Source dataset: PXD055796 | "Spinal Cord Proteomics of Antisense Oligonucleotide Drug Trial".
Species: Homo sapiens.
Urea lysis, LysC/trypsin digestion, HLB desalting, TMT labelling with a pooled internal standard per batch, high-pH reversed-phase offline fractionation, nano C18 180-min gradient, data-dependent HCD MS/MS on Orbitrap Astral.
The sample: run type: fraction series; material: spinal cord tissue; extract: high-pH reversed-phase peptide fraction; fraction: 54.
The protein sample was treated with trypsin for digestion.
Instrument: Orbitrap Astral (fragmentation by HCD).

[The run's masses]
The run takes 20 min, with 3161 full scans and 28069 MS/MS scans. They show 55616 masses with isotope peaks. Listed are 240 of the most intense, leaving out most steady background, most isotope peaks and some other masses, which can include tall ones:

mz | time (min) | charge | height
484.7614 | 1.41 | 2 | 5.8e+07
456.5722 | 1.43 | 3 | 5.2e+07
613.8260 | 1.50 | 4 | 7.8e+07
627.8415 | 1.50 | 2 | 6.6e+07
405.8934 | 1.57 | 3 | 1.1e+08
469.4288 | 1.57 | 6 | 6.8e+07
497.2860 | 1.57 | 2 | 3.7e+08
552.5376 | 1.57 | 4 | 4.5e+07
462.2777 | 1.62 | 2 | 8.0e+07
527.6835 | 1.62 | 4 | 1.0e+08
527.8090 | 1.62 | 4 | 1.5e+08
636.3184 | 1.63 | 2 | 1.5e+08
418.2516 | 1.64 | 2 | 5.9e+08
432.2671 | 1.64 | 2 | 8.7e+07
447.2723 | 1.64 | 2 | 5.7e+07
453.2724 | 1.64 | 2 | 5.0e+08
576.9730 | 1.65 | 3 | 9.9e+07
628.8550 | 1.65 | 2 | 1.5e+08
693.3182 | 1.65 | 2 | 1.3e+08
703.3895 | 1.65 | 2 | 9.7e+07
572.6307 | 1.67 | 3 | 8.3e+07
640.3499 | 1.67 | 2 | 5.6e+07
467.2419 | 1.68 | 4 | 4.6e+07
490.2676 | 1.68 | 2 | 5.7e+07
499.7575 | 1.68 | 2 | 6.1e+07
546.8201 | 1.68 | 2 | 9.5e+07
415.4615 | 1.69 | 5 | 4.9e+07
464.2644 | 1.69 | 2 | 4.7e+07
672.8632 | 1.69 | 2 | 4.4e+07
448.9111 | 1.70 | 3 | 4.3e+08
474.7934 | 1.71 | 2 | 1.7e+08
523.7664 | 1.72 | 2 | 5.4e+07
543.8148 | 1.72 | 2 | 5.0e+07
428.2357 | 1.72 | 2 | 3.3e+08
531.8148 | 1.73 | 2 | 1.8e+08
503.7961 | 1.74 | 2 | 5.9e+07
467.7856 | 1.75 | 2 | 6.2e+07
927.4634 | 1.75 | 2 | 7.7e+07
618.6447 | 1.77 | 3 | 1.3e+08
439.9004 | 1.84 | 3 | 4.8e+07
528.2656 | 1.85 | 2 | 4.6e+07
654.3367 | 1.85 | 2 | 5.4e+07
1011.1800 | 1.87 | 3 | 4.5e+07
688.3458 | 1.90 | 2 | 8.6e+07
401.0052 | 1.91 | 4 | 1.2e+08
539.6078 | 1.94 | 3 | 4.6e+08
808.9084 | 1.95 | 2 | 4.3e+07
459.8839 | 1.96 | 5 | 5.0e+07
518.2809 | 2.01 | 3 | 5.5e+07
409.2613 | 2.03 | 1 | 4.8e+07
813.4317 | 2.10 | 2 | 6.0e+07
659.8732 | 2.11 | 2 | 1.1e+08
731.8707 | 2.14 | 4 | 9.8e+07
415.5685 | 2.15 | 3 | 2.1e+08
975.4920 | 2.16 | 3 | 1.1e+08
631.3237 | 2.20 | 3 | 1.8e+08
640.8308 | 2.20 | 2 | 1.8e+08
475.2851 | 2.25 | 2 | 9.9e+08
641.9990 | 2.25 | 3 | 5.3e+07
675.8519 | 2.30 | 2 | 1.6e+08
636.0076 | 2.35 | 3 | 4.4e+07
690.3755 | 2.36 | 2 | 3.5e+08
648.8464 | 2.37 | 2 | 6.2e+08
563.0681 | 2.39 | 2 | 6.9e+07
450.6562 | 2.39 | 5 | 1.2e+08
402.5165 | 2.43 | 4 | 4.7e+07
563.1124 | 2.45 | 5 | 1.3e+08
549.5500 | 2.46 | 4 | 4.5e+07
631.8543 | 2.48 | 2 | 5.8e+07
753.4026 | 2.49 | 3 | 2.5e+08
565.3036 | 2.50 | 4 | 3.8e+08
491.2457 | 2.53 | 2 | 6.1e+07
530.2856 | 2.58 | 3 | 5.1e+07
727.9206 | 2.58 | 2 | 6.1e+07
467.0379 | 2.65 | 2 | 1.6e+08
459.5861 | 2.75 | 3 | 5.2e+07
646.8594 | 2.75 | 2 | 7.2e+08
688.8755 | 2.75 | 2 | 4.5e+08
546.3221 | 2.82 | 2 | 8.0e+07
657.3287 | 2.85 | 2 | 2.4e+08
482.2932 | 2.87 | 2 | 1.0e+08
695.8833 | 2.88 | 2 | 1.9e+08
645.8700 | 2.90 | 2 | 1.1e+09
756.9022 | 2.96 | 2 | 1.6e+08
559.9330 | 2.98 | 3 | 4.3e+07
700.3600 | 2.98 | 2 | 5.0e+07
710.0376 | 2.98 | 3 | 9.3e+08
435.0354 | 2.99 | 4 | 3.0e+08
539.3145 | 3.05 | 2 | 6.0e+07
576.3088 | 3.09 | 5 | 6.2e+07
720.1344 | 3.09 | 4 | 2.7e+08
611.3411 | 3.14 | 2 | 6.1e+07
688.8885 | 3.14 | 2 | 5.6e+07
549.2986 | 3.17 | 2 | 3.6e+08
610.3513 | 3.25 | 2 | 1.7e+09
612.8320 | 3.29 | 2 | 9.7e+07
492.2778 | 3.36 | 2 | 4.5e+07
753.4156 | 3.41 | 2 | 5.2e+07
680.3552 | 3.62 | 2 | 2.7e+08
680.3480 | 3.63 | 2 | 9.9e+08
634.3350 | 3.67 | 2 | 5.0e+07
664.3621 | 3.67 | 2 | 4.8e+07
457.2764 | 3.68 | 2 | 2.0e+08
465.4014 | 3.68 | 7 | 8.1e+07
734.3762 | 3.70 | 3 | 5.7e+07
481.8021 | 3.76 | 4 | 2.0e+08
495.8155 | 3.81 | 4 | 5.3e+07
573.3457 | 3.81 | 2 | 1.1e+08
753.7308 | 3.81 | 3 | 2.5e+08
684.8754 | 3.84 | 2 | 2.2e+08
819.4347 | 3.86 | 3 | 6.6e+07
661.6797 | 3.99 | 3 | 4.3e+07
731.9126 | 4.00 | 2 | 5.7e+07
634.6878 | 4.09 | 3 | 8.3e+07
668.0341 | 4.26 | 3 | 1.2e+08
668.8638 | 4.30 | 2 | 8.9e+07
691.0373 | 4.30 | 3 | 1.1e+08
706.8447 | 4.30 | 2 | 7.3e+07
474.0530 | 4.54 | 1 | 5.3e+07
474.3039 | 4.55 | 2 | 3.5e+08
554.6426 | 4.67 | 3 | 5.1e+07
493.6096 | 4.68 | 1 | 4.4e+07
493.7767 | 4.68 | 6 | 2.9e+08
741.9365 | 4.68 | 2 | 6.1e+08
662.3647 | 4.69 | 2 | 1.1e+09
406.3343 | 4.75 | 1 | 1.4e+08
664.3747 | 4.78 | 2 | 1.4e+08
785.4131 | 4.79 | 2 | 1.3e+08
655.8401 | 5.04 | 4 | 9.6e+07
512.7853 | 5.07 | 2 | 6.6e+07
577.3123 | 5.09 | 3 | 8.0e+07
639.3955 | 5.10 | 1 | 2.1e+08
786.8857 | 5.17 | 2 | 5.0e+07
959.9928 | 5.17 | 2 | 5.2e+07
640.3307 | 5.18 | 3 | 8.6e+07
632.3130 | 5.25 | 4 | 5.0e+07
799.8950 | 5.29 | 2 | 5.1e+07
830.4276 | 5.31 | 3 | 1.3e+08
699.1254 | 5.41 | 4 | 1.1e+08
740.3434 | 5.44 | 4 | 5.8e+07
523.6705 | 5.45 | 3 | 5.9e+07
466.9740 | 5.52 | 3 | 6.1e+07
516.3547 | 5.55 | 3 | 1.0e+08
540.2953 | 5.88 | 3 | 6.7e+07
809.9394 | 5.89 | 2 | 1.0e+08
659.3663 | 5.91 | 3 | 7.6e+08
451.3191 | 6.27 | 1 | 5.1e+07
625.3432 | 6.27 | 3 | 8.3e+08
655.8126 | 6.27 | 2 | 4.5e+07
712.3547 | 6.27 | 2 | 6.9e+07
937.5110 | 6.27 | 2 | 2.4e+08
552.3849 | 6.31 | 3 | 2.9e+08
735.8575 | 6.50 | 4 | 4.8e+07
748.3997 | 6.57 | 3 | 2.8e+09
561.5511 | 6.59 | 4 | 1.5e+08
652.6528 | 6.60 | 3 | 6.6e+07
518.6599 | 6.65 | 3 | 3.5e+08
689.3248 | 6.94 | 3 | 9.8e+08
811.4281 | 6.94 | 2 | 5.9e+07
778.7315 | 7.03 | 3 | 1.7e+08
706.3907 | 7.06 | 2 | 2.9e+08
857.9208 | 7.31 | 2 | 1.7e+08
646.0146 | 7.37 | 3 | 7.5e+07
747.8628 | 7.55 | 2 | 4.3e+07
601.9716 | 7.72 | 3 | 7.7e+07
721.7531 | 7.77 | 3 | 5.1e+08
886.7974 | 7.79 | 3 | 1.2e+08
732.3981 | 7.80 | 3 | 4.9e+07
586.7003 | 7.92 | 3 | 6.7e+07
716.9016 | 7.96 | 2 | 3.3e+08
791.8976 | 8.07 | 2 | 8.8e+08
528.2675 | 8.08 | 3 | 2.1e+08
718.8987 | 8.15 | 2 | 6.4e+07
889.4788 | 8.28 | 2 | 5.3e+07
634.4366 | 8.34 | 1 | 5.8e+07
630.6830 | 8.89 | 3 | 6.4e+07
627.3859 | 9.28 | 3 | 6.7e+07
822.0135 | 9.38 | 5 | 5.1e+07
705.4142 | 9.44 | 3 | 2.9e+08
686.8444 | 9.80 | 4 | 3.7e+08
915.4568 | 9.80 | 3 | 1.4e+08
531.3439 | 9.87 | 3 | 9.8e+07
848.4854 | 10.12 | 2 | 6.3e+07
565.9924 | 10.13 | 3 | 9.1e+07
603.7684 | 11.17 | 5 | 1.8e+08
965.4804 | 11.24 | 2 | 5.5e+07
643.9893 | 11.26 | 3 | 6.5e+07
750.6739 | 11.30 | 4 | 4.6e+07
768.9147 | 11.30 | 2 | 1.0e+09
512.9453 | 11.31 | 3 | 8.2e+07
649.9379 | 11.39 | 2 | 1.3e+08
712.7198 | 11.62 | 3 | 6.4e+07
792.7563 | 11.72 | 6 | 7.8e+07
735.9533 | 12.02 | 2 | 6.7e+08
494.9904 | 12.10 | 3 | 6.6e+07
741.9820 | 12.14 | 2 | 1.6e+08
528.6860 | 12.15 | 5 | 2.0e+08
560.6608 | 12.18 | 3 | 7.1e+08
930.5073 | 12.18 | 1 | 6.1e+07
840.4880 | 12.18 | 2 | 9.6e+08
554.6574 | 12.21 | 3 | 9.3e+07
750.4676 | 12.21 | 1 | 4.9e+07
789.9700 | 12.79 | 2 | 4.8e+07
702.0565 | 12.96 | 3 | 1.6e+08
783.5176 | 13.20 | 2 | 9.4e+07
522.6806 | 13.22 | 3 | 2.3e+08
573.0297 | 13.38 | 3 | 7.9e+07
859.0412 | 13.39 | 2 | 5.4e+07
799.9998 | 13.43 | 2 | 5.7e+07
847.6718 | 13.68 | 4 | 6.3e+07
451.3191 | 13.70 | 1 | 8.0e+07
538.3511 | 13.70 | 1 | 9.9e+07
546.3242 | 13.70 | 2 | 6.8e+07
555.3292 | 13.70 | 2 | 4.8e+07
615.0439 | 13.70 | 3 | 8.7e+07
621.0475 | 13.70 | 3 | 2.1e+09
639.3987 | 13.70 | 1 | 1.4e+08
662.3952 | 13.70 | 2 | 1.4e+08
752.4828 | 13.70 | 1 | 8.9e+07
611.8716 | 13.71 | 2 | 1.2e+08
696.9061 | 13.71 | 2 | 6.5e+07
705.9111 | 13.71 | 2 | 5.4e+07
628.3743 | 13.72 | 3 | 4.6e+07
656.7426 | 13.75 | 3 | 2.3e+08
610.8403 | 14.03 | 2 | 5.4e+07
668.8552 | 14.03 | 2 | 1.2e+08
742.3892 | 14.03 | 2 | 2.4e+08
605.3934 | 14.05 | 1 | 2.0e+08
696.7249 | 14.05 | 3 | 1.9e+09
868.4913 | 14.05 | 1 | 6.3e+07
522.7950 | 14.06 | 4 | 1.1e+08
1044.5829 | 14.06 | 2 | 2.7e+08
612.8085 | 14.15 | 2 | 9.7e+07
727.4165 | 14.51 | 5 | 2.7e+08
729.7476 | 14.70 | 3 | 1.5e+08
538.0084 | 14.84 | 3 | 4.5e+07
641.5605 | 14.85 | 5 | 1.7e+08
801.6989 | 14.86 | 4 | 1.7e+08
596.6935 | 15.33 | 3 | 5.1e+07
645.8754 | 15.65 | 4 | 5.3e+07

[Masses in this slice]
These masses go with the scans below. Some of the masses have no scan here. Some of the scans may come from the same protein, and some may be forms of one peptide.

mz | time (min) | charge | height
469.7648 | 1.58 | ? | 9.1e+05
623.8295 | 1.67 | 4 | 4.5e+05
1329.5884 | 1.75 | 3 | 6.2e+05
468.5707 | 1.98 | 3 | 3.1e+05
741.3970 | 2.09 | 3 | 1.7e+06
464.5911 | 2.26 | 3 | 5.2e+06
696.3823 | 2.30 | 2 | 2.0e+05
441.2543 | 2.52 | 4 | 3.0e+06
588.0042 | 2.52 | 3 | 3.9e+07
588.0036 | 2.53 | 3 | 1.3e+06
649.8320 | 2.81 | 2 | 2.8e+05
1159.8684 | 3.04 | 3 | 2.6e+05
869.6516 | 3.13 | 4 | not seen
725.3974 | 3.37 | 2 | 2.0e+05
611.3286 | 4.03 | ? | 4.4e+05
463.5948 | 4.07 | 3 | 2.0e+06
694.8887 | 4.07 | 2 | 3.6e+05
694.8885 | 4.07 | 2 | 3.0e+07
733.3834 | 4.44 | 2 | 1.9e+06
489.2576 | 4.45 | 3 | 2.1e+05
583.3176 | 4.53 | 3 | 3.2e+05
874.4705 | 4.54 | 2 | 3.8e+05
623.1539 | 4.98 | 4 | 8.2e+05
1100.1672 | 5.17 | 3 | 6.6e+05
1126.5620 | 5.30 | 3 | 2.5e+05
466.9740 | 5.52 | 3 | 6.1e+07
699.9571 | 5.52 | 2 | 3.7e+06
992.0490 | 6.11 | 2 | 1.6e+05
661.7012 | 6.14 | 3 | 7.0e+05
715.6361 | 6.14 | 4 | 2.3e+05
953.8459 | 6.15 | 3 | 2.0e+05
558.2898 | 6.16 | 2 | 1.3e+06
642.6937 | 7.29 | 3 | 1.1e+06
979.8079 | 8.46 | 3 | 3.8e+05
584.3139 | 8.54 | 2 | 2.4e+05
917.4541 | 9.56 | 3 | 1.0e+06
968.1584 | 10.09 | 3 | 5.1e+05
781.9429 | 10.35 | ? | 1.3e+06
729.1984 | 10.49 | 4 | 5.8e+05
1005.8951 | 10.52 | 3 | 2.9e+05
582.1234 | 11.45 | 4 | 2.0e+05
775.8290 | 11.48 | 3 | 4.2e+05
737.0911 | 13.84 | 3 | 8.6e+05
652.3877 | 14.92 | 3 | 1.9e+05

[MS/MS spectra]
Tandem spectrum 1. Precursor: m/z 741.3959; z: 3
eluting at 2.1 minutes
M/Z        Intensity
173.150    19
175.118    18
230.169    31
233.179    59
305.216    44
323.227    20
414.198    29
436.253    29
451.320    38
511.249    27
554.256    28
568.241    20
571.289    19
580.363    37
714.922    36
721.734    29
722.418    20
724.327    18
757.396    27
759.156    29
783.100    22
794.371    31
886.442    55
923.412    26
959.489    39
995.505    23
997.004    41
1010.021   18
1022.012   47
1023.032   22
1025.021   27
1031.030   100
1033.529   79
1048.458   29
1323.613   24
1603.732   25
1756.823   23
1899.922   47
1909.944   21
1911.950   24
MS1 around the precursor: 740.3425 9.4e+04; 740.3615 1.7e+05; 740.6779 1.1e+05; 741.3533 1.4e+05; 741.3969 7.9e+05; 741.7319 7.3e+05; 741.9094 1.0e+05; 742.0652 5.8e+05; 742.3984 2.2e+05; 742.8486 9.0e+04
Identified fragments: 305.216: cleaved tag; 436.253: b1; 451.320: y1; 580.363: y2; 714.922: y7++; 757.396: b8++; 794.371: b4; 886.442: b10++; 923.412: b5
Candidate sequences: {"[+304.2071]-MENDESAK[+304.2071]EEK[+304.2071]": "99%"}

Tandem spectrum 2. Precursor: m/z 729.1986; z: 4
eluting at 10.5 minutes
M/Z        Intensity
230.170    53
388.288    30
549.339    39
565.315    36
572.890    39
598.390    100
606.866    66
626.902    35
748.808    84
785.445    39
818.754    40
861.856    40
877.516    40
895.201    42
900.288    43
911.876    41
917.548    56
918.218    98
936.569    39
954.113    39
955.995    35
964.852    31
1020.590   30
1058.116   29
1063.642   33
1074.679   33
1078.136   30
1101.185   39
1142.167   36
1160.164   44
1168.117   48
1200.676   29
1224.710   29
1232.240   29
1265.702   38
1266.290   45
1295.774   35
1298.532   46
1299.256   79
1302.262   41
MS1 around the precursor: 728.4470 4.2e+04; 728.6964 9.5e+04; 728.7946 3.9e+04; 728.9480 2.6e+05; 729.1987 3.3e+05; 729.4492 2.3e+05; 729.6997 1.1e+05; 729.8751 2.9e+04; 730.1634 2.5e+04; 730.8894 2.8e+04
Identified fragments: 598.390: y2; 606.866: b6++; 785.445: b10++
Candidate sequences: {"[+304.2071]-GFK[+304.2071]GVDAQGTLSK[+304.2071]IFK[+304.2071] isolated at M+1": "60%", "another sequence or form": "40%"}

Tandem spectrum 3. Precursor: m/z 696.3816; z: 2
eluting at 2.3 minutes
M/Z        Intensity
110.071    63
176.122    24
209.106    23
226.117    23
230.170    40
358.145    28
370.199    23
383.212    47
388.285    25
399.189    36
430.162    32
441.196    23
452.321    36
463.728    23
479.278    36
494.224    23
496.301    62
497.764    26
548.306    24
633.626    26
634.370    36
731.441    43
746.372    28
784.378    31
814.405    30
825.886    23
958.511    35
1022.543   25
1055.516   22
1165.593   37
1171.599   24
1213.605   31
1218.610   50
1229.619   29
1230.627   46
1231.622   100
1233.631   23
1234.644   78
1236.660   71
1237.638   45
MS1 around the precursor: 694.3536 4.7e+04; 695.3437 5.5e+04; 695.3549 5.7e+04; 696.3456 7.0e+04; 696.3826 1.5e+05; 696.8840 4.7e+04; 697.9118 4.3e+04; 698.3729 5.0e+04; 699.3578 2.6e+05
Identified fragments: 110.071: H immonium; 479.278: y4-NH3; 496.301: y4; 958.511: y8
Candidate sequences: {"[+304.2071]-EGIYEAHIR": "90%"}

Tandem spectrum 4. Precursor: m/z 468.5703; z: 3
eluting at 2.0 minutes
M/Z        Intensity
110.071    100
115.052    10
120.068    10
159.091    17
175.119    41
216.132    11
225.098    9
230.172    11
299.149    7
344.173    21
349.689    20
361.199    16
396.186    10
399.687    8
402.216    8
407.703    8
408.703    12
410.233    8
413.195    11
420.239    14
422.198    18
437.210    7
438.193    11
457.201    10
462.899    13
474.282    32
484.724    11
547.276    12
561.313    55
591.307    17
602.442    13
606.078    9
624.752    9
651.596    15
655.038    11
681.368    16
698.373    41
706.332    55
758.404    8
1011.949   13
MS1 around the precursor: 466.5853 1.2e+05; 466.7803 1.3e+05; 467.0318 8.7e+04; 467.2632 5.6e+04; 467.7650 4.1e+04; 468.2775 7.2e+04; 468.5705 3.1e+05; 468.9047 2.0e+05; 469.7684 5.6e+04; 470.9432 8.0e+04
Identified fragments: 110.071: H immonium; 159.091: W immonium; 175.119: y1; 225.098: int(HS); 344.173: y2-NH3; 349.689: y5++; 361.199: y2; 413.195: b5-H2O++; 420.239: b1; 422.198: b5++; 457.201: b6-NH3++; 462.899: precursor-NH3+++; 474.282: y3; 561.313: y4; 591.307: b3; 698.373: y5; 706.332: b4
Candidate sequences: {"[+304.2071]-DGNDHSLWR": "99%"}

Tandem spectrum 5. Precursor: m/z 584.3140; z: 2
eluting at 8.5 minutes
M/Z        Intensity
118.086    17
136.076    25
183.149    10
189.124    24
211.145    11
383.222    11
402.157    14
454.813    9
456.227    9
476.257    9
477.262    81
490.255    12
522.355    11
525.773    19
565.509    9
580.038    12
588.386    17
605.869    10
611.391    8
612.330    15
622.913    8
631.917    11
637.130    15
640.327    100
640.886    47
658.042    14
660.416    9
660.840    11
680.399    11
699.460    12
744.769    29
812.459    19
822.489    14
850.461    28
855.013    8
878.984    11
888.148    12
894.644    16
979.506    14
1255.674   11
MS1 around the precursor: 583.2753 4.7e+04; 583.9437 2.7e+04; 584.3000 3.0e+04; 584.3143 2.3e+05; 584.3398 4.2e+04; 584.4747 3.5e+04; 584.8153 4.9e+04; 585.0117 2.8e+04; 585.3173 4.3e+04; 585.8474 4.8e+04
Identified fragments: 118.086: y1; 136.076: Y immonium; 183.149: int(PL-CO); 189.124: y2; 211.145: int(PL); 477.262: b2; 612.330: a3; 640.327: b3; 850.461: b5; 979.506: b6
Candidate sequences: {"[+304.2071]-GDYPLEAV": "98%"}

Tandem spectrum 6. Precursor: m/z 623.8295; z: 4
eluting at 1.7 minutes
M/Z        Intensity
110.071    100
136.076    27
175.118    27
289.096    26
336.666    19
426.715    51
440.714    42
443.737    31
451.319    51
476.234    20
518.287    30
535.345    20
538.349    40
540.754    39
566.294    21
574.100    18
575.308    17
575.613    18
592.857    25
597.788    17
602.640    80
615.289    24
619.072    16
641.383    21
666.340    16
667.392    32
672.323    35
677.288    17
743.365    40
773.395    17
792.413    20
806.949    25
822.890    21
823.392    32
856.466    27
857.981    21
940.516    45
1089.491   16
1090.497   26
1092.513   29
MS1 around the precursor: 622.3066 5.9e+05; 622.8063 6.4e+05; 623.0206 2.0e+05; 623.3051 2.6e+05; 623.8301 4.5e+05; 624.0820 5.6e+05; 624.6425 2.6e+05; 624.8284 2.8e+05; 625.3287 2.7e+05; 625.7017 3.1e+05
Identified fragments: 110.071: H immonium; 336.666: b3++; 440.714: b5++; 451.319: y1; 476.234: b6++; 535.345: y4++; 540.754: b7++; 592.857: y5++; 641.383: y6++; 672.323: b3; 743.365: b4; 806.949: y9++
Candidate sequences: {"[+304.2071]-HDDAHAEMPDDAK[+304.2071]K[+304.2071]": "99%"}

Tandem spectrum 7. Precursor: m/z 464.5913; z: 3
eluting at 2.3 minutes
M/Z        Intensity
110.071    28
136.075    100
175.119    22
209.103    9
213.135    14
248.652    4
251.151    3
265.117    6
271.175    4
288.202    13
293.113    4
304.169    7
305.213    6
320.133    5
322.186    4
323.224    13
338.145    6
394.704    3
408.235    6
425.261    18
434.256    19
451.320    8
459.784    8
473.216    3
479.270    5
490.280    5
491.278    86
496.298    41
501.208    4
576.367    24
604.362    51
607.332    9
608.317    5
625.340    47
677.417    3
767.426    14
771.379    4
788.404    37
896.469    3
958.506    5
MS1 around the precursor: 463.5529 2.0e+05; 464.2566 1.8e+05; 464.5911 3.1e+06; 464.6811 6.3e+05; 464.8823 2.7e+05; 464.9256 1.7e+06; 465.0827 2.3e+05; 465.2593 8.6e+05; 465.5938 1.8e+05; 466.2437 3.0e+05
Identified fragments: 110.071: H immonium; 136.075: Y immonium; 175.119: y1; 209.103: int(AH); 213.135: y3++; 248.652: y4++; 251.151: int(HI); 265.117: int(YE-CO); 271.175: y2-NH3; 288.202: y2; 293.113: int(YE); 304.169: y5-H2O++; 305.213: cleaved tag; 320.133: int(EAH-H2O); 322.186: int(AHI); 338.145: int(EAH); 394.704: y6++; 408.235: y3-NH3; 425.261: y3; 434.256: b1; 479.270: y4-NH3; 491.278: b2; 496.298: y4; 501.208: int(YEAH); 576.367: a3; 604.362: b3; 607.332: y5-H2O; 608.317: y5-NH3; 625.340: y5; 767.426: b4; 771.379: y6-NH3; 788.404: y6; 896.469: b5; 958.506: y8
Candidate sequences: {"[+304.2071]-EGIYEAHIR": "99%"}

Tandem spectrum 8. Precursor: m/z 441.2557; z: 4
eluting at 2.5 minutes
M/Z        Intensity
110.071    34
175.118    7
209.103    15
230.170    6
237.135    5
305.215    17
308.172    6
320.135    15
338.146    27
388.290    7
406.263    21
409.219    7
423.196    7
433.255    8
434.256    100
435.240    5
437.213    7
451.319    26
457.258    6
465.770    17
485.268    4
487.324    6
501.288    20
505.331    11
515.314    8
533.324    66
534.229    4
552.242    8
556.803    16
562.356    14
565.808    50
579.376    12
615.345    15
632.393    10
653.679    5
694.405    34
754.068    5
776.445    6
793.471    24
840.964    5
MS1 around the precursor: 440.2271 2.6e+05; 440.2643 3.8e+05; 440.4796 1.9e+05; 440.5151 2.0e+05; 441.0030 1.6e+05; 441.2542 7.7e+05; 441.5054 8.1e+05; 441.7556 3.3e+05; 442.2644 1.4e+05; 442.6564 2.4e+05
Identified fragments: 110.071: H immonium; 209.103: int(AH); 237.135: int(HV); 305.215: cleaved tag; 308.172: int(AHV); 320.135: int(EAH-H2O); 338.146: int(EAH); 406.263: a1; 423.196: int(AHVD); 434.256: b1; 437.213: int(VEAH); 451.319: y1; 457.258: y5-NH3++; 465.770: y5++; 485.268: b6++; 501.288: y6++; 505.331: a2; 515.314: b2-H2O; 533.324: b2; 556.803: y7-H2O++; 562.356: y2-NH3; 565.808: y7++; 579.376: y2; 615.345: y8++; 632.393: b3; 694.405: y3; 776.445: y4-NH3; 793.471: y4
Candidate sequences: {"[+304.2071]-EVVEAHVDQK[+304.2071]": "99%"}

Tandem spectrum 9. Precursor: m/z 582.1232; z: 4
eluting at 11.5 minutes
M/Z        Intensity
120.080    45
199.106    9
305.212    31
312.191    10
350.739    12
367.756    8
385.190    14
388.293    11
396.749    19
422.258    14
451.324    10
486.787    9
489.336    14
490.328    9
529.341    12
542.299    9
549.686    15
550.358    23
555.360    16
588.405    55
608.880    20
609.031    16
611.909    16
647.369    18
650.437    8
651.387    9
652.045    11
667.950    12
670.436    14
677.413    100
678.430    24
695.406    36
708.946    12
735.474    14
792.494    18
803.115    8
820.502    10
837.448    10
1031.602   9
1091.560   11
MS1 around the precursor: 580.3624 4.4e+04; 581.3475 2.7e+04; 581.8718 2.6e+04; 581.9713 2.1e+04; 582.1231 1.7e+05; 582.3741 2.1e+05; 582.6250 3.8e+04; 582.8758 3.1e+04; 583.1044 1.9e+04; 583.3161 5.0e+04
Identified fragments: 120.080: F immonium; 305.212: cleaved tag; 312.191: int(PTL); 451.324: y1; 489.336: b2; 555.360: y4++; 588.405: b3; 611.909: y5++; 677.413: y3; 735.474: b4; 792.494: b5
Candidate sequences: {"[+304.2071]-AIVFGPTLLK[+304.2071]PEK[+304.2071]": "99%"}

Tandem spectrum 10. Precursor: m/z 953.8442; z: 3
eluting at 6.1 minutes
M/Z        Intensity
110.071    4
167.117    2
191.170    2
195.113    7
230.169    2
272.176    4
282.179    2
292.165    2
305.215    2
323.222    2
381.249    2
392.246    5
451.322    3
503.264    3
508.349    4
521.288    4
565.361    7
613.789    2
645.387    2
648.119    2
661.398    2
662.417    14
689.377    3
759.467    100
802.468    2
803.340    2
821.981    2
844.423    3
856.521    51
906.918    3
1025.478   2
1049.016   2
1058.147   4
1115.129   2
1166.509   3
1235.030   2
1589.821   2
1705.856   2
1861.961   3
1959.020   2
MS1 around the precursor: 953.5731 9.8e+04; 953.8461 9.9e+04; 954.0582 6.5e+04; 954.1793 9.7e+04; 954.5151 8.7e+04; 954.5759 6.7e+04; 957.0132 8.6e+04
Identified fragments: 272.176: y2; 305.215: cleaved tag; 392.246: b1; 521.288: b2; 689.377: b4; 802.468: b5; 821.981: b10++; 1115.129: b16++; 1861.961: y14; 1959.020: y15
Candidate sequences: {"[+304.2071]-SEPALVPPK[+304.2071]DEEAAVSTEEPR": "90%"}

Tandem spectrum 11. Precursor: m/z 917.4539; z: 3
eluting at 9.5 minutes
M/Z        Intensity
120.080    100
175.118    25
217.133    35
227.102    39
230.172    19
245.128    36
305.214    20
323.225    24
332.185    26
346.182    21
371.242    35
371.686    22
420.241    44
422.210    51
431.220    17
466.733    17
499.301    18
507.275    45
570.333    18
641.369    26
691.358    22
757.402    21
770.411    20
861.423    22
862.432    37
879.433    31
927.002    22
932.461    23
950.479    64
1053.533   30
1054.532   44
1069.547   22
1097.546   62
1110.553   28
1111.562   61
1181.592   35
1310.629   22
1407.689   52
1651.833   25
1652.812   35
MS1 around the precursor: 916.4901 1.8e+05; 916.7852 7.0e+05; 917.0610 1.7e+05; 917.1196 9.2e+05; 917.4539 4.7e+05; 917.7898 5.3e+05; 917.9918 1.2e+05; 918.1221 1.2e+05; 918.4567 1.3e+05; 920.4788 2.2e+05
Identified fragments: 120.080: F immonium; 175.118: y1; 217.133: int(FP-CO); 227.102: int(PE); 245.128: int(FP); 305.214: cleaved tag; 371.242: y3; 420.241: b1; 499.301: y5; 507.275: b2; 570.333: y6; 641.369: y7; 691.358: b4; 770.411: y8; 861.423: b6-H2O; 862.432: b6-H2O iso1; 879.433: b6; 932.461: b7-H2O; 950.479: b7; 1053.533: y11; 1054.532: y11 iso1; 1069.547: a8; 1097.546: b8; 1110.553: y12; 1111.562: y12 iso1; 1181.592: y13; 1310.629: y14; 1407.689: y15; 1651.833: y17
Candidate sequences: {"[+304.2071]-DSPSSTAFPFPEAGPGEEAAGAPVR isolated at M+2": "99%"}

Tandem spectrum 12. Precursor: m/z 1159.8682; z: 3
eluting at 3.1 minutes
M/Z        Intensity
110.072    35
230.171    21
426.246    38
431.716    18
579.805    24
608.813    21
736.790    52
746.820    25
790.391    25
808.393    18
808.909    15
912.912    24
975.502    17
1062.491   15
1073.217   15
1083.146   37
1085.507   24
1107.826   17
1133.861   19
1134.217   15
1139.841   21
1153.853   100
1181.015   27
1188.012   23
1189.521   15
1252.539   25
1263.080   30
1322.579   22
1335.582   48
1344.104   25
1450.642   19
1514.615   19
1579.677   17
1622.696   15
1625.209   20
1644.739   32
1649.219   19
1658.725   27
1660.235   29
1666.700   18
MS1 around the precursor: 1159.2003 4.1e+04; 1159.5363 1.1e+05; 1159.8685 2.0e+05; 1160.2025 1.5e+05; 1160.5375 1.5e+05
Identified fragments: 110.072: H immonium; 426.246: y4; 790.391: b5
Candidate sequences: {"[+304.2071]-EGSPDALQNPC[+57.0215]YIGTHGC[+57.0215]DTNAAC[+57.0215]RPGPR isolated at M+2": "50%", "another sequence or form": "50%"}

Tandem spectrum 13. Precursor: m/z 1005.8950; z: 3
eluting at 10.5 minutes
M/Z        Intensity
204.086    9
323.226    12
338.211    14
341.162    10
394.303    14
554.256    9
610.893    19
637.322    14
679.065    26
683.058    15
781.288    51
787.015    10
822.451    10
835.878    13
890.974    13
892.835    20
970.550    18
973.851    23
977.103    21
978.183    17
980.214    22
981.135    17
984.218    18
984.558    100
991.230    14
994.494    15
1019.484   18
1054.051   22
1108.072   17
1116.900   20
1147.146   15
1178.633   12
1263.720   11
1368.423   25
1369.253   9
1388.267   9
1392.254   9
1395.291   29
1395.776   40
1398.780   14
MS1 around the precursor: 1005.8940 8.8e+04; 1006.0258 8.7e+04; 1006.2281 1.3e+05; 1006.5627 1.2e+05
Identified fragments: 610.893: b6++; 787.015: b10-H2O++; 984.558: precursor-CH4SO+++; 1019.484: y10-CH4SO; 1054.051: y19++
Candidate sequences: {"[+304.2071]-K[+304.2071]GDVVIVLTGWRPGSGFTNTM[+15.9949]R": "60%", "another sequence or form": "40%"}

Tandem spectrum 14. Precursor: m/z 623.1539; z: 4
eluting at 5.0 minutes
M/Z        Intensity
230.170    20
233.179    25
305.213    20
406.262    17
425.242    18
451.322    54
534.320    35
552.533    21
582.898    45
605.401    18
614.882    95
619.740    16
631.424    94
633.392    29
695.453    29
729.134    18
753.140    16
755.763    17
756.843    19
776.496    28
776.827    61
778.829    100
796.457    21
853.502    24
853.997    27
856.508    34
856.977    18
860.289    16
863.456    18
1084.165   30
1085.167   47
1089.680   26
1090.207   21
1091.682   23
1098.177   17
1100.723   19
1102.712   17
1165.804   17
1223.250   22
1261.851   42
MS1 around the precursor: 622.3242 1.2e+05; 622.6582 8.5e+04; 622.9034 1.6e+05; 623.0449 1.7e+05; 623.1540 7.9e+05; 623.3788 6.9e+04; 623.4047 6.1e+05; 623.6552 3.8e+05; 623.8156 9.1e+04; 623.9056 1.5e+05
Identified fragments: 305.213: cleaved tag; 406.262: b1; 451.322: y1; 534.320: b2; 582.898: y5++; 605.401: a3; 614.882: b5++; 619.740: y8+++; 631.424: y6++; 633.392: b3; 695.453: y10+++; 796.457: b4; 1261.851: y6
Candidate sequences: {"[+304.2071]-TQVYK[+304.2071]PPALK[+304.2071]K[+304.2071]": "99%"}

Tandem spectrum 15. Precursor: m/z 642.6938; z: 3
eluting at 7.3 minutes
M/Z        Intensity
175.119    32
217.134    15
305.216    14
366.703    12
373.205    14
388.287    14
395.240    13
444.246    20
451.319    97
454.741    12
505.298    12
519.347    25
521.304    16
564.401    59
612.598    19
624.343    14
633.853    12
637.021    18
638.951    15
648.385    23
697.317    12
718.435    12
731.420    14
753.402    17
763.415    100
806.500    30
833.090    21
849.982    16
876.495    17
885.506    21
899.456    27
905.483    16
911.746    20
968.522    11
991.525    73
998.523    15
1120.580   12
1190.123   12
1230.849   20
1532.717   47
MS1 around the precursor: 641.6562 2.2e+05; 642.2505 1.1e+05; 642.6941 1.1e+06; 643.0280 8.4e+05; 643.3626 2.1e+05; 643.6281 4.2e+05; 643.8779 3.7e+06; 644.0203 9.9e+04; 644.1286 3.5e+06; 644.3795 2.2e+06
Identified fragments: 305.216: cleaved tag; 395.240: y4-NH3++; 451.319: y1; 519.347: b2; 564.401: y2; 637.021: precursor-NH3+++; 648.385: b3; 763.415: b4; 806.500: y4; 876.495: b5; 991.525: b6; 1120.580: b7
Candidate sequences: {"[+304.2071]-TIEDLDENQLK[+304.2071]": "99%"}

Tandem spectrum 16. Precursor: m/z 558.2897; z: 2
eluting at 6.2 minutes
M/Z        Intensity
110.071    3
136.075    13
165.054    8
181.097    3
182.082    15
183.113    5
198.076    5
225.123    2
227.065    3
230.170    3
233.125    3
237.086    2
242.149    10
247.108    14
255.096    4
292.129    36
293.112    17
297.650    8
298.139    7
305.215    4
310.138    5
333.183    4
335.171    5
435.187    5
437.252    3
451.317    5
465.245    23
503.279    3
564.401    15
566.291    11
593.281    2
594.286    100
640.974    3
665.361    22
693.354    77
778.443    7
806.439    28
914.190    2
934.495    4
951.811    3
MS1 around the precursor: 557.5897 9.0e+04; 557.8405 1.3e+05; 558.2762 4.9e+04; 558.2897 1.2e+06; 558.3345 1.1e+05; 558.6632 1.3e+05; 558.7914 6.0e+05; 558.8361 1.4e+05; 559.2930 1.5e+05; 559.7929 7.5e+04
Identified fragments: 136.075: Y immonium; 182.082: y1; 242.149: int(LGA); 292.129: y3-H2O; 305.215: cleaved tag; 310.138: y3; 437.252: a1; 465.245: b1; 665.361: a3; 693.354: b3; 778.443: a4; 806.439: b4; 934.495: b6
Candidate sequences: {"[+304.2071]-C[+57.0215]VELGAY": "75%", "[+304.2071]-C[+57.0215]EVLGAY": "5%", "another sequence or form": "20%"}
The order of two neighbouring residues is in doubt.

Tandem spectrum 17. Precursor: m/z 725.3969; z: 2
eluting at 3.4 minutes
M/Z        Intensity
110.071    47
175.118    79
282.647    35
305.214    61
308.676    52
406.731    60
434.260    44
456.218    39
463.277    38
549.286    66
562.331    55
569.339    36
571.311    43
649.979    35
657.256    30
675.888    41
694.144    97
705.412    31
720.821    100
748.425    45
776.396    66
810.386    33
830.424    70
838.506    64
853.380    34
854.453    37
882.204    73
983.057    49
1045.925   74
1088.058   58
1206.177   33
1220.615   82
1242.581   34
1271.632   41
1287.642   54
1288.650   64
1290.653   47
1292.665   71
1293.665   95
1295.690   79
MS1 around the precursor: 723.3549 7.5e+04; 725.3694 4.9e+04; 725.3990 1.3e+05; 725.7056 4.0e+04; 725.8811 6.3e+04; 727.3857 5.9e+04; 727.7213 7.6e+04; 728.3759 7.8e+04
Identified fragments: 175.118: y1; 305.214: cleaved tag; 434.260: b1; 549.286: b2
Candidate sequences: {"[+304.2071]-EDLSPSITQR": "90%"}

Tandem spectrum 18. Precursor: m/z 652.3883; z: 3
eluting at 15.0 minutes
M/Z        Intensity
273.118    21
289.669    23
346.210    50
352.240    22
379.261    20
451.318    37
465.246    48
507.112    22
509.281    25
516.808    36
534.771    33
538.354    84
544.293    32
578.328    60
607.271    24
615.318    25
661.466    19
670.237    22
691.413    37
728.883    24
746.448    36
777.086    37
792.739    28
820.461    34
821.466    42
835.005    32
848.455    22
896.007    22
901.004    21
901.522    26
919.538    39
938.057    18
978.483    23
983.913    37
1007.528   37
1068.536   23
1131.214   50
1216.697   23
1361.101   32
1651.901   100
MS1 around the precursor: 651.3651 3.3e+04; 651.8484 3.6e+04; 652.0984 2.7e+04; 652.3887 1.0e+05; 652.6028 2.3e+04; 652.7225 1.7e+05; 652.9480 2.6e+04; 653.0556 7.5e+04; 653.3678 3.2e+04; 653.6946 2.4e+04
Identified fragments: 273.118: int(SNA); 451.318: y1; 465.246: b1; 538.354: y2; 578.328: b2; 691.413: b3; 820.461: b4; 901.522: b5-H2O; 919.538: b5
Candidate sequences: {"[+304.2071]-C[+57.0215]IIEVLSNALSK[+304.2071]": "99%"}

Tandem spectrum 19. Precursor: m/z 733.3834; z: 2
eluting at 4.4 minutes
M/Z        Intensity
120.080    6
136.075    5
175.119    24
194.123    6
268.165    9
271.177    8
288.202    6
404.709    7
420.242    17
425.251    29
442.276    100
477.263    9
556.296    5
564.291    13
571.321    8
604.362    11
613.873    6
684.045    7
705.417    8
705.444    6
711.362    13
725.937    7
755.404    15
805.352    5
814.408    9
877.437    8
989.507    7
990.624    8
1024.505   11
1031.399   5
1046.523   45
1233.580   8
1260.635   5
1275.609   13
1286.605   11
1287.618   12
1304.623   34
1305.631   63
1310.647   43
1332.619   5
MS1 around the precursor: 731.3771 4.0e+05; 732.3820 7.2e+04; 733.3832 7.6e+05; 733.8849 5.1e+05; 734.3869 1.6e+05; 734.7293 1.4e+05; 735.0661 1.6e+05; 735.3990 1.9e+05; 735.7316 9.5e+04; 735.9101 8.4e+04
Identified fragments: 120.080: F immonium; 175.119: y1; 268.165: int(PGL); 271.177: y2-NH3; 288.202: y2; 420.242: b1; 425.251: y4-NH3; 442.276: y4; 477.263: b2; 564.291: b3; 571.321: y5; 711.362: b4; 755.404: y7; 877.437: b6-H2O; 989.507: y9; 1024.505: b7; 1046.523: y10
Candidate sequences: {"[+304.2071]-DGSFPSEPGLR": "99%"}

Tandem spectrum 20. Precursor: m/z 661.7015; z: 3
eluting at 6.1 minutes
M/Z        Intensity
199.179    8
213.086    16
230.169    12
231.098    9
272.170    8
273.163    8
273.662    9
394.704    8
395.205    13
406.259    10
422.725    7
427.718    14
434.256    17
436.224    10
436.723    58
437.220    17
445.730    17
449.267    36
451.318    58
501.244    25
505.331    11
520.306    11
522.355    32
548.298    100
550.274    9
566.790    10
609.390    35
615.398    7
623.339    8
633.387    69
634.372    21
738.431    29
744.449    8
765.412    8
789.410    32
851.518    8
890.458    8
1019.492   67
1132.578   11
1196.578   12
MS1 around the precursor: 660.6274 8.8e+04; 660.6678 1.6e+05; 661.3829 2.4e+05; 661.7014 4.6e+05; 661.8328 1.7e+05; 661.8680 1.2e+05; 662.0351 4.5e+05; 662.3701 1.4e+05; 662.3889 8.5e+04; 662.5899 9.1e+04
Identified fragments: 449.267: b2; 451.318: y1; 505.331: y2-NH3; 522.355: y2; 609.390: y3; 738.431: y4; 789.410: b5; 851.518: y5; 890.458: b6; 1019.492: b7; 1132.578: b8
Candidate sequences: {"[+304.2071]-GSPNETELIESAK[+304.2071]": "99%"}

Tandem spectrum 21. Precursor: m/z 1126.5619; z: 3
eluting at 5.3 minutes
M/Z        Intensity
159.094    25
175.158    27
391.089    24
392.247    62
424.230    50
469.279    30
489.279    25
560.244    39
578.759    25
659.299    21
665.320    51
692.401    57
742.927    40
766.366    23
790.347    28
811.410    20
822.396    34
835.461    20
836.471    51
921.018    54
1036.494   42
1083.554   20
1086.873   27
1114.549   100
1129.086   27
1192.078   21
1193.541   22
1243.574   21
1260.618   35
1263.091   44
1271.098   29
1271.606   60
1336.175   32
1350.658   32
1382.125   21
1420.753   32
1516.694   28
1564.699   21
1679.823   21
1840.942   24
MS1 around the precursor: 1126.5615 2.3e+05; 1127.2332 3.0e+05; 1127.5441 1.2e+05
Identified fragments: 159.094: W immonium; 392.247: b1; 692.401: y6++; 742.927: y7++; 822.396: b4; 836.471: y4; 1263.091: b17-NH3++; 1271.606: b17++; 1336.175: y18++; 1564.699: b11
Candidate sequences: {"[+304.2071]-SWEDNQQGDEALDTTK[+304.2071]DPC[+57.0215]QK[+304.2071]": "90%"}

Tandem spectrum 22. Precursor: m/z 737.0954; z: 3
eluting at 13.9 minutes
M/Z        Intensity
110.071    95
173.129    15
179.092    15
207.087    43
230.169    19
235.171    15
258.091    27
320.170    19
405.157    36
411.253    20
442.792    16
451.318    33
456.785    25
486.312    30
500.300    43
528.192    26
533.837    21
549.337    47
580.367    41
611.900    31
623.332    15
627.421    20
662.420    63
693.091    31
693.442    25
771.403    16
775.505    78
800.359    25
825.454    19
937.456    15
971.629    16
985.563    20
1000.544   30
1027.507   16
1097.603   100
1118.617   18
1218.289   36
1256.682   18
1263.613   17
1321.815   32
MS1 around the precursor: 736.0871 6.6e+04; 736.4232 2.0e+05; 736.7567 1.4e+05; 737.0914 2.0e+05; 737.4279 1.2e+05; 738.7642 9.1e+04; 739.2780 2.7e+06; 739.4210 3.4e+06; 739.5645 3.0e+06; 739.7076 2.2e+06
Identified fragments: 110.071: H immonium; 258.091: int(PC[+57.0215]); 405.157: int(PC[+57.0215]F); 451.318: y1; 456.785: b5++; 500.300: b6++; 549.337: b2; 580.367: y2; 662.420: b3; 693.442: y3; 775.505: b4; 1000.544: y5; 1097.603: y6
Candidate sequences: {"[+304.2071]-LMLLHSLPC[+57.0215]FIEK[+304.2071]": "99%"}

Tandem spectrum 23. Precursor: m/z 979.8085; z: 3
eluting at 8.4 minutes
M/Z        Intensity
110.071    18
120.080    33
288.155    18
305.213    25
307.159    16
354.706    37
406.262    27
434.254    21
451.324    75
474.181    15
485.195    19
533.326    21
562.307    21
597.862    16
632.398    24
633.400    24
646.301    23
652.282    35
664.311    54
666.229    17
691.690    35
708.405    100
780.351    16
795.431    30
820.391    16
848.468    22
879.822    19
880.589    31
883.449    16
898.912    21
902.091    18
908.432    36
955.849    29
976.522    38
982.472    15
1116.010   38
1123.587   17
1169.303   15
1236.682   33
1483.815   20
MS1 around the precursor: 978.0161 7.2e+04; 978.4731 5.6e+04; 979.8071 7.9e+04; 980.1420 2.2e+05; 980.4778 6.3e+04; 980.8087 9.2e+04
Identified fragments: 120.080: F immonium; 305.213: cleaved tag; 354.706: y3++; 406.262: a1; 434.254: b1; 451.324: y1; 474.181: int(TQED); 533.326: b2; 632.398: b3; 708.405: y3; 795.431: y4; 848.468: b5; 898.912: y13-H2O++; 976.522: b6; 1123.587: b7; 1236.682: b8
Candidate sequences: {"[+304.2071]-EVVTDQFLC[+57.0215]SGTQEDESPC[+57.0215]K[+304.2071]": "99%"}

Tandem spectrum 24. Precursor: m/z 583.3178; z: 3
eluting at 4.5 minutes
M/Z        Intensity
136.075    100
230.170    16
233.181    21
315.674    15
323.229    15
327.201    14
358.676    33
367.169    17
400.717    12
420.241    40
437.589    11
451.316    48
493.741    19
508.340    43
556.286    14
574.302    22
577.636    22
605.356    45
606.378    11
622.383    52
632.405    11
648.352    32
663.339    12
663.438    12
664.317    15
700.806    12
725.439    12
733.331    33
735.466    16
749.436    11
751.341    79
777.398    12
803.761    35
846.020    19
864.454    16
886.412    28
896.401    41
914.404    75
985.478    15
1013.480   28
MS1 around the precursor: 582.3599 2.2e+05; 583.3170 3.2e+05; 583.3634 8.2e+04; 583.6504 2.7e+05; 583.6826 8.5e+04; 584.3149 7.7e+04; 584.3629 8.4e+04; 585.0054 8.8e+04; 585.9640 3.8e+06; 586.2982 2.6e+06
Identified fragments: 136.075: Y immonium; 327.201: int(VIN); 420.241: b1; 451.316: y1; 508.340: y2; 577.636: precursor-NH3+++; 605.356: y3-NH3; 622.383: y3; 733.331: b4-H2O; 735.466: y4; 751.341: b4; 886.412: a5; 896.401: b5-H2O; 914.404: b5; 985.478: a6; 1013.480: b6
Candidate sequences: {"[+304.2071]-DEDSYVINGK[+304.2071]": "99%"}

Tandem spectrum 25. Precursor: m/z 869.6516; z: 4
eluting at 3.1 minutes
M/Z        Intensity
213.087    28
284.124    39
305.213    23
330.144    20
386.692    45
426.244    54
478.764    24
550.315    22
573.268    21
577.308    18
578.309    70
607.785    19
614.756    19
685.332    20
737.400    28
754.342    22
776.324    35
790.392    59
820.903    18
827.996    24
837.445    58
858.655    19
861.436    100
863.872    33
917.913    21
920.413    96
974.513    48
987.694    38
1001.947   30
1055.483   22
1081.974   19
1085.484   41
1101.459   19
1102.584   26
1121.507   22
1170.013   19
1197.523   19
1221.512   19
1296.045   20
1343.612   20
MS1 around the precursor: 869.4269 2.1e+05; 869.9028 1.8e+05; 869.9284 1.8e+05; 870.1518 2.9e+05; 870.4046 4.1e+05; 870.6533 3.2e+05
Identified fragments: 213.087: int(PD); 284.124: int(PDA); 305.213: cleaved tag; 426.244: y4; 550.315: a3; 578.309: b3; 607.785: y11++; 776.324: y14-NH3++; 790.392: b5; 861.436: b6; 863.872: y16++; 920.413: y17++; 974.513: b7; 1001.947: y18++; 1081.974: y19++; 1102.584: b8; 1121.507: y20-H2O++; 1197.523: y11-NH3; 1343.612: y24++
Candidate sequences: {"[+304.2071]-EGSPDALQNPC[+57.0215]YIGTHGC[+57.0215]DTNAAC[+57.0215]RPGPR": "90%"}

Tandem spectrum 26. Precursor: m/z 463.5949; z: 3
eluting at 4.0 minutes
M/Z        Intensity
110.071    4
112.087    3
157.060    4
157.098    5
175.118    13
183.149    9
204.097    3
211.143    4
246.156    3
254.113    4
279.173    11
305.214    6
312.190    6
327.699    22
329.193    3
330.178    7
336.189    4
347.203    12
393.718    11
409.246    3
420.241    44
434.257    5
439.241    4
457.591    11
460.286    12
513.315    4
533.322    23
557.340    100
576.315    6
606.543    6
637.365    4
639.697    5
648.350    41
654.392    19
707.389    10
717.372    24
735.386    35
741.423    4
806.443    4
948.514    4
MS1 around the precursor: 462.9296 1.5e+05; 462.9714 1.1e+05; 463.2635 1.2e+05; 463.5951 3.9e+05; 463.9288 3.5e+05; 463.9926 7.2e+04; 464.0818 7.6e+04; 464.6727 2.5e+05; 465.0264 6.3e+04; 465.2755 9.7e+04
Identified fragments: 112.087: R-NH3 immonium; 175.118: y1; 183.149: int(PI-CO); 211.143: int(PI); 246.156: y2; 279.173: y5++; 305.214: cleaved tag; 312.190: int(PIT); 327.699: y6++; 329.193: y3-H2O; 330.178: y3-NH3; 347.203: y3; 409.246: int(PPIT); 420.241: b1; 457.591: precursor-H2O+++; 460.286: y4; 533.322: b2; 557.340: y5; 637.365: y6-NH3; 648.350: b3; 654.392: y6; 707.389: a4; 717.372: b4-H2O; 735.386: b4; 741.423: y7
Candidate sequences: {"[+304.2071]-DIDSPPITAR": "99%"}

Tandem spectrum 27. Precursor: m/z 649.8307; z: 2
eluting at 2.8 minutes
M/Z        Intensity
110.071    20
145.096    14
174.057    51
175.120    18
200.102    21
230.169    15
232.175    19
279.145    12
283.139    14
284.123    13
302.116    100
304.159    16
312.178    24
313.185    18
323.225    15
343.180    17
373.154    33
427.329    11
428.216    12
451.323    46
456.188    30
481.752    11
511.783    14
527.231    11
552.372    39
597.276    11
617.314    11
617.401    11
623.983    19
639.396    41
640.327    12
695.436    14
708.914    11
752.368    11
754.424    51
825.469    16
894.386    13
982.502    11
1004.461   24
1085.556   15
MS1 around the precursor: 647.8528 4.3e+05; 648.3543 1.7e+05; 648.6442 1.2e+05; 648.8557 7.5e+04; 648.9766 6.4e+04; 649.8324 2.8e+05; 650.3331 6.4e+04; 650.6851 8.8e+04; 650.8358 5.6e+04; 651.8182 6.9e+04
Identified fragments: 174.057: b1; 200.102: int(QA); 302.116: b2; 373.154: b3; 451.323: y1; 456.188: b4-H2O; 527.231: b5-H2O; 552.372: y2; 639.396: y3; 754.424: y4; 825.469: y5
Candidate sequences: {"[+42.0106]-MQATADSTK[+304.2071]": "99%"}

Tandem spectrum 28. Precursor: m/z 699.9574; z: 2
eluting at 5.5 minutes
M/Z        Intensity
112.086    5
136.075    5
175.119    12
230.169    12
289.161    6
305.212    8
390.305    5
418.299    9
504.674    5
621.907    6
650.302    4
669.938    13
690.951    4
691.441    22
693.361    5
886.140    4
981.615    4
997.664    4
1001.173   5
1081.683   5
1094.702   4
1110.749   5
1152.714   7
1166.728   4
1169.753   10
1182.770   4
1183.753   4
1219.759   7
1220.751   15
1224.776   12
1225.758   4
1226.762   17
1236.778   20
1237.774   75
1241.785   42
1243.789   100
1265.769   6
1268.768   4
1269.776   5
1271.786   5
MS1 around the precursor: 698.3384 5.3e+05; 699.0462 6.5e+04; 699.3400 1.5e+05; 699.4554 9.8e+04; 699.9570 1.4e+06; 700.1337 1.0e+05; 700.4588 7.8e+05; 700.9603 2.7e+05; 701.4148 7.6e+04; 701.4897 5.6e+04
Identified fragments: 112.086: R-NH3 immonium; 175.119: y1; 289.161: y3; 305.212: cleaved tag; 390.305: a1; 418.299: b1; 690.951: precursor-H2O++; 691.441: precursor-NH3++; 981.615: y6; 997.664: b3; 1110.749: b4
Candidate sequences: {"[+304.2071]-IFK[+304.2071]LGGR": "95%"}

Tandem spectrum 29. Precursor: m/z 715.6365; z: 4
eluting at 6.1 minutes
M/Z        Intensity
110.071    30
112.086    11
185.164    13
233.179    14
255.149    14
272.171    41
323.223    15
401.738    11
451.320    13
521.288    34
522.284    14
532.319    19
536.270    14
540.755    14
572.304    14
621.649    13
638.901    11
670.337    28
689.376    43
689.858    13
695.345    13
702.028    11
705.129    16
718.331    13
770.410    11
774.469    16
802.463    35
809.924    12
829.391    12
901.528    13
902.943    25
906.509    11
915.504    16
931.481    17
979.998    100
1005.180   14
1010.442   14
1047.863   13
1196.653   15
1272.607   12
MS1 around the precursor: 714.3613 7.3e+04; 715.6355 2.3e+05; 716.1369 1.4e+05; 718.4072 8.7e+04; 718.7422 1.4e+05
Same neutral mass as scan 10, at another charge and at about the same time. Shared peaks include scan 10's b2, b4, b5 and y2.
Identified fragments: 112.086: R-NH3 immonium; 272.171: y2; 521.288: b2; 689.376: b4; 718.331: y6; 774.469: a5; 802.463: b5; 901.528: b6; 931.481: y14++; 979.998: y15++
Candidate sequences: {"[+304.2071]-SEPALVPPK[+304.2071]DEEAAVSTEEPR": "90%"}

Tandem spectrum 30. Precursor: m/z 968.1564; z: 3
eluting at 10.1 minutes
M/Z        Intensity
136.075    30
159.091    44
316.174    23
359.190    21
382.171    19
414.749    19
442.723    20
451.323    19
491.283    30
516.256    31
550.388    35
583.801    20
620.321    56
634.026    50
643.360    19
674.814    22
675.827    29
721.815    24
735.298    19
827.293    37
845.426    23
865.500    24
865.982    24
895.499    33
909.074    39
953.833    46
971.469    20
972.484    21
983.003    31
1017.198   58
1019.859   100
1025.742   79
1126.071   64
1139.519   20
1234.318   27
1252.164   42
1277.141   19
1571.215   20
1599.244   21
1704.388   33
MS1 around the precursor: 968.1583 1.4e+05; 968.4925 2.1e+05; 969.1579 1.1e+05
Identified fragments: 136.075: Y immonium; 159.091: W immonium; 451.323: y1; 491.283: b2; 550.388: y2; 620.321: b3; 845.426: b5; 895.499: y5
Candidate sequences: {"[+304.2071]-ADEPQWSLYPSDSQVSEEVK[+304.2071]": "90%"}

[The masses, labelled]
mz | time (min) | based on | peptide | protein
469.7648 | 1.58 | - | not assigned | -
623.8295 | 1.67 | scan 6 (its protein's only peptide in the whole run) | [+304.2071]-HDDAHAEMPDDAK[+304.2071]K[+304.2071] | NAP1L5 (rests on one peptide)
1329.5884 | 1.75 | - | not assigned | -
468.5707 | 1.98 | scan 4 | [+304.2071]-DGNDHSLWR | C2
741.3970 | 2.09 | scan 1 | [+304.2071]-MENDESAK[+304.2071]EEK[+304.2071] | MYEF2
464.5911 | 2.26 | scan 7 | [+304.2071]-EGIYEAHIR | CLCN3
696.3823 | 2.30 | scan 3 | [+304.2071]-EGIYEAHIR | CLCN3
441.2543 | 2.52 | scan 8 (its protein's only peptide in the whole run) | [+304.2071]-EVVEAHVDQK[+304.2071] | GATD3 (rests on one peptide)
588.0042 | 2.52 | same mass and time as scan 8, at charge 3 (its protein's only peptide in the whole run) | [+304.2071]-EVVEAHVDQK[+304.2071] | GATD3 (rests on one peptide)
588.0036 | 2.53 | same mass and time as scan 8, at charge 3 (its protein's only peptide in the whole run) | [+304.2071]-EVVEAHVDQK[+304.2071] | GATD3 (rests on one peptide)
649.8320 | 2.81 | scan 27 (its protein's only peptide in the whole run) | [+42.0106]-MQATADSTK[+304.2071] | RTN1 (rests on one peptide)
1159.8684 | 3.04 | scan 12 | [+304.2071]-EGSPDALQNPC[+57.0215]YIGTHGC[+57.0215]DTNAAC[+57.0215]RPGPR isolated at M+2 (uncertain) | NID1, if the peptide is right
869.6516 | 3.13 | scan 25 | [+304.2071]-EGSPDALQNPC[+57.0215]YIGTHGC[+57.0215]DTNAAC[+57.0215]RPGPR | NID1
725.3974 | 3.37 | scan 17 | [+304.2071]-EDLSPSITQR | NID1
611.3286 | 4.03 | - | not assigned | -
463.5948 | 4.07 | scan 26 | [+304.2071]-DIDSPPITAR | PKM
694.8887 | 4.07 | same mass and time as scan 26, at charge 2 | [+304.2071]-DIDSPPITAR | PKM
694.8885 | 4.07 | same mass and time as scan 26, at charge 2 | [+304.2071]-DIDSPPITAR | PKM
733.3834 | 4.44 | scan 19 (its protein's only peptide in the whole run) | [+304.2071]-DGSFPSEPGLR | CDC42EP1 (rests on one peptide)
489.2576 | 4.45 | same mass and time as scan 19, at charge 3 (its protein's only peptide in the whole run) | [+304.2071]-DGSFPSEPGLR | CDC42EP1 (rests on one peptide)
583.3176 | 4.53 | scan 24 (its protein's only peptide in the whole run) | [+304.2071]-DEDSYVINGK[+304.2071] | ACAD11 (rests on one peptide)
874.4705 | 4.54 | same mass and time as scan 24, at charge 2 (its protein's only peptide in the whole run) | [+304.2071]-DEDSYVINGK[+304.2071] | ACAD11 (rests on one peptide)
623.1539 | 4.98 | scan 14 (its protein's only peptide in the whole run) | [+304.2071]-TQVYK[+304.2071]PPALK[+304.2071]K[+304.2071] | ZC2HC1A (rests on one peptide)
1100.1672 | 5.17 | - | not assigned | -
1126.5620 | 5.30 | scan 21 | [+304.2071]-SWEDNQQGDEALDTTK[+304.2071]DPC[+57.0215]QK[+304.2071] | SPOCK2
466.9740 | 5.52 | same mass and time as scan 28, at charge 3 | [+304.2071]-IFK[+304.2071]LGGR | MBP
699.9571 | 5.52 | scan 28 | [+304.2071]-IFK[+304.2071]LGGR | MBP
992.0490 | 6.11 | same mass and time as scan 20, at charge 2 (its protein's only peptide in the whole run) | [+304.2071]-GSPNETELIESAK[+304.2071] | RNF213 (rests on one peptide)
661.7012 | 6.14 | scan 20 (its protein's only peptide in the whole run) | [+304.2071]-GSPNETELIESAK[+304.2071] | RNF213 (rests on one peptide)
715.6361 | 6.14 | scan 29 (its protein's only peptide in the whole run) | [+304.2071]-SEPALVPPK[+304.2071]DEEAAVSTEEPR | PTAR1 (rests on one peptide)
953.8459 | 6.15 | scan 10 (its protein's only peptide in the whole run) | [+304.2071]-SEPALVPPK[+304.2071]DEEAAVSTEEPR | PTAR1 (rests on one peptide)
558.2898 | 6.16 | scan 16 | [+304.2071]-C[+57.0215]VELGAY (uncertain) | VPS51, if the peptide is right
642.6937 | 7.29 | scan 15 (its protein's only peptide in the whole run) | [+304.2071]-TIEDLDENQLK[+304.2071] | ARMT1 (rests on one peptide)
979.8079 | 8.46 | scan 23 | [+304.2071]-EVVTDQFLC[+57.0215]SGTQEDESPC[+57.0215]K[+304.2071] | C2
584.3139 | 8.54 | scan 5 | [+304.2071]-GDYPLEAV | PKM
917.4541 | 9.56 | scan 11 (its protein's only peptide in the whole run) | [+304.2071]-DSPSSTAFPFPEAGPGEEAAGAPVR isolated at M+2 | FMN2 (rests on one peptide)
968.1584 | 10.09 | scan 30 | [+304.2071]-ADEPQWSLYPSDSQVSEEVK[+304.2071] | CHGB
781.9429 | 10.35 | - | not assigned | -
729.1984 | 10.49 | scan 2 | [+304.2071]-GFK[+304.2071]GVDAQGTLSK[+304.2071]IFK[+304.2071] isolated at M+1 (uncertain) | MBP, if the peptide is right
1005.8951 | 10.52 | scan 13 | [+304.2071]-K[+304.2071]GDVVIVLTGWRPGSGFTNTM[+15.9949]R (uncertain) | PKM, if the peptide is right
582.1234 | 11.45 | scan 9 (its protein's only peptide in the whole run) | [+304.2071]-AIVFGPTLLK[+304.2071]PEK[+304.2071] | ARHGAP12 (rests on one peptide)
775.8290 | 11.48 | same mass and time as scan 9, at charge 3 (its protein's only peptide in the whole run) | [+304.2071]-AIVFGPTLLK[+304.2071]PEK[+304.2071] | ARHGAP12 (rests on one peptide)
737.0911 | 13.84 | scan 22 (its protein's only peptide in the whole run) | [+304.2071]-LMLLHSLPC[+57.0215]FIEK[+304.2071] | FERRY3 (rests on one peptide)
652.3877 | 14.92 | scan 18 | [+304.2071]-C[+57.0215]IIEVLSNALSK[+304.2071] | CHGB

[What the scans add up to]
- Scans 4 and 23: 2 peptides of Complement C2 (C2, P06681). These scans cover residues 511-519 and 657-676 of its 752 residues.
- Scans 5 and 26: 2 peptides of Pyruvate kinase PKM (PKM, P14618). These scans cover residues 34-43 and 368-375 of its 531 residues. Scan 13 may belong here too.
- Scans 17 and 25: 2 peptides of Nidogen-1 (NID1, P14543). These scans cover residues 124-133 and 662-690 of its 1247 residues. Scan 12 may belong here too.
- Scans 18 and 30: 2 peptides of Secretogranin-1 (CHGB, P05060). These scans cover residues 36-47 and 134-153 of its 677 residues.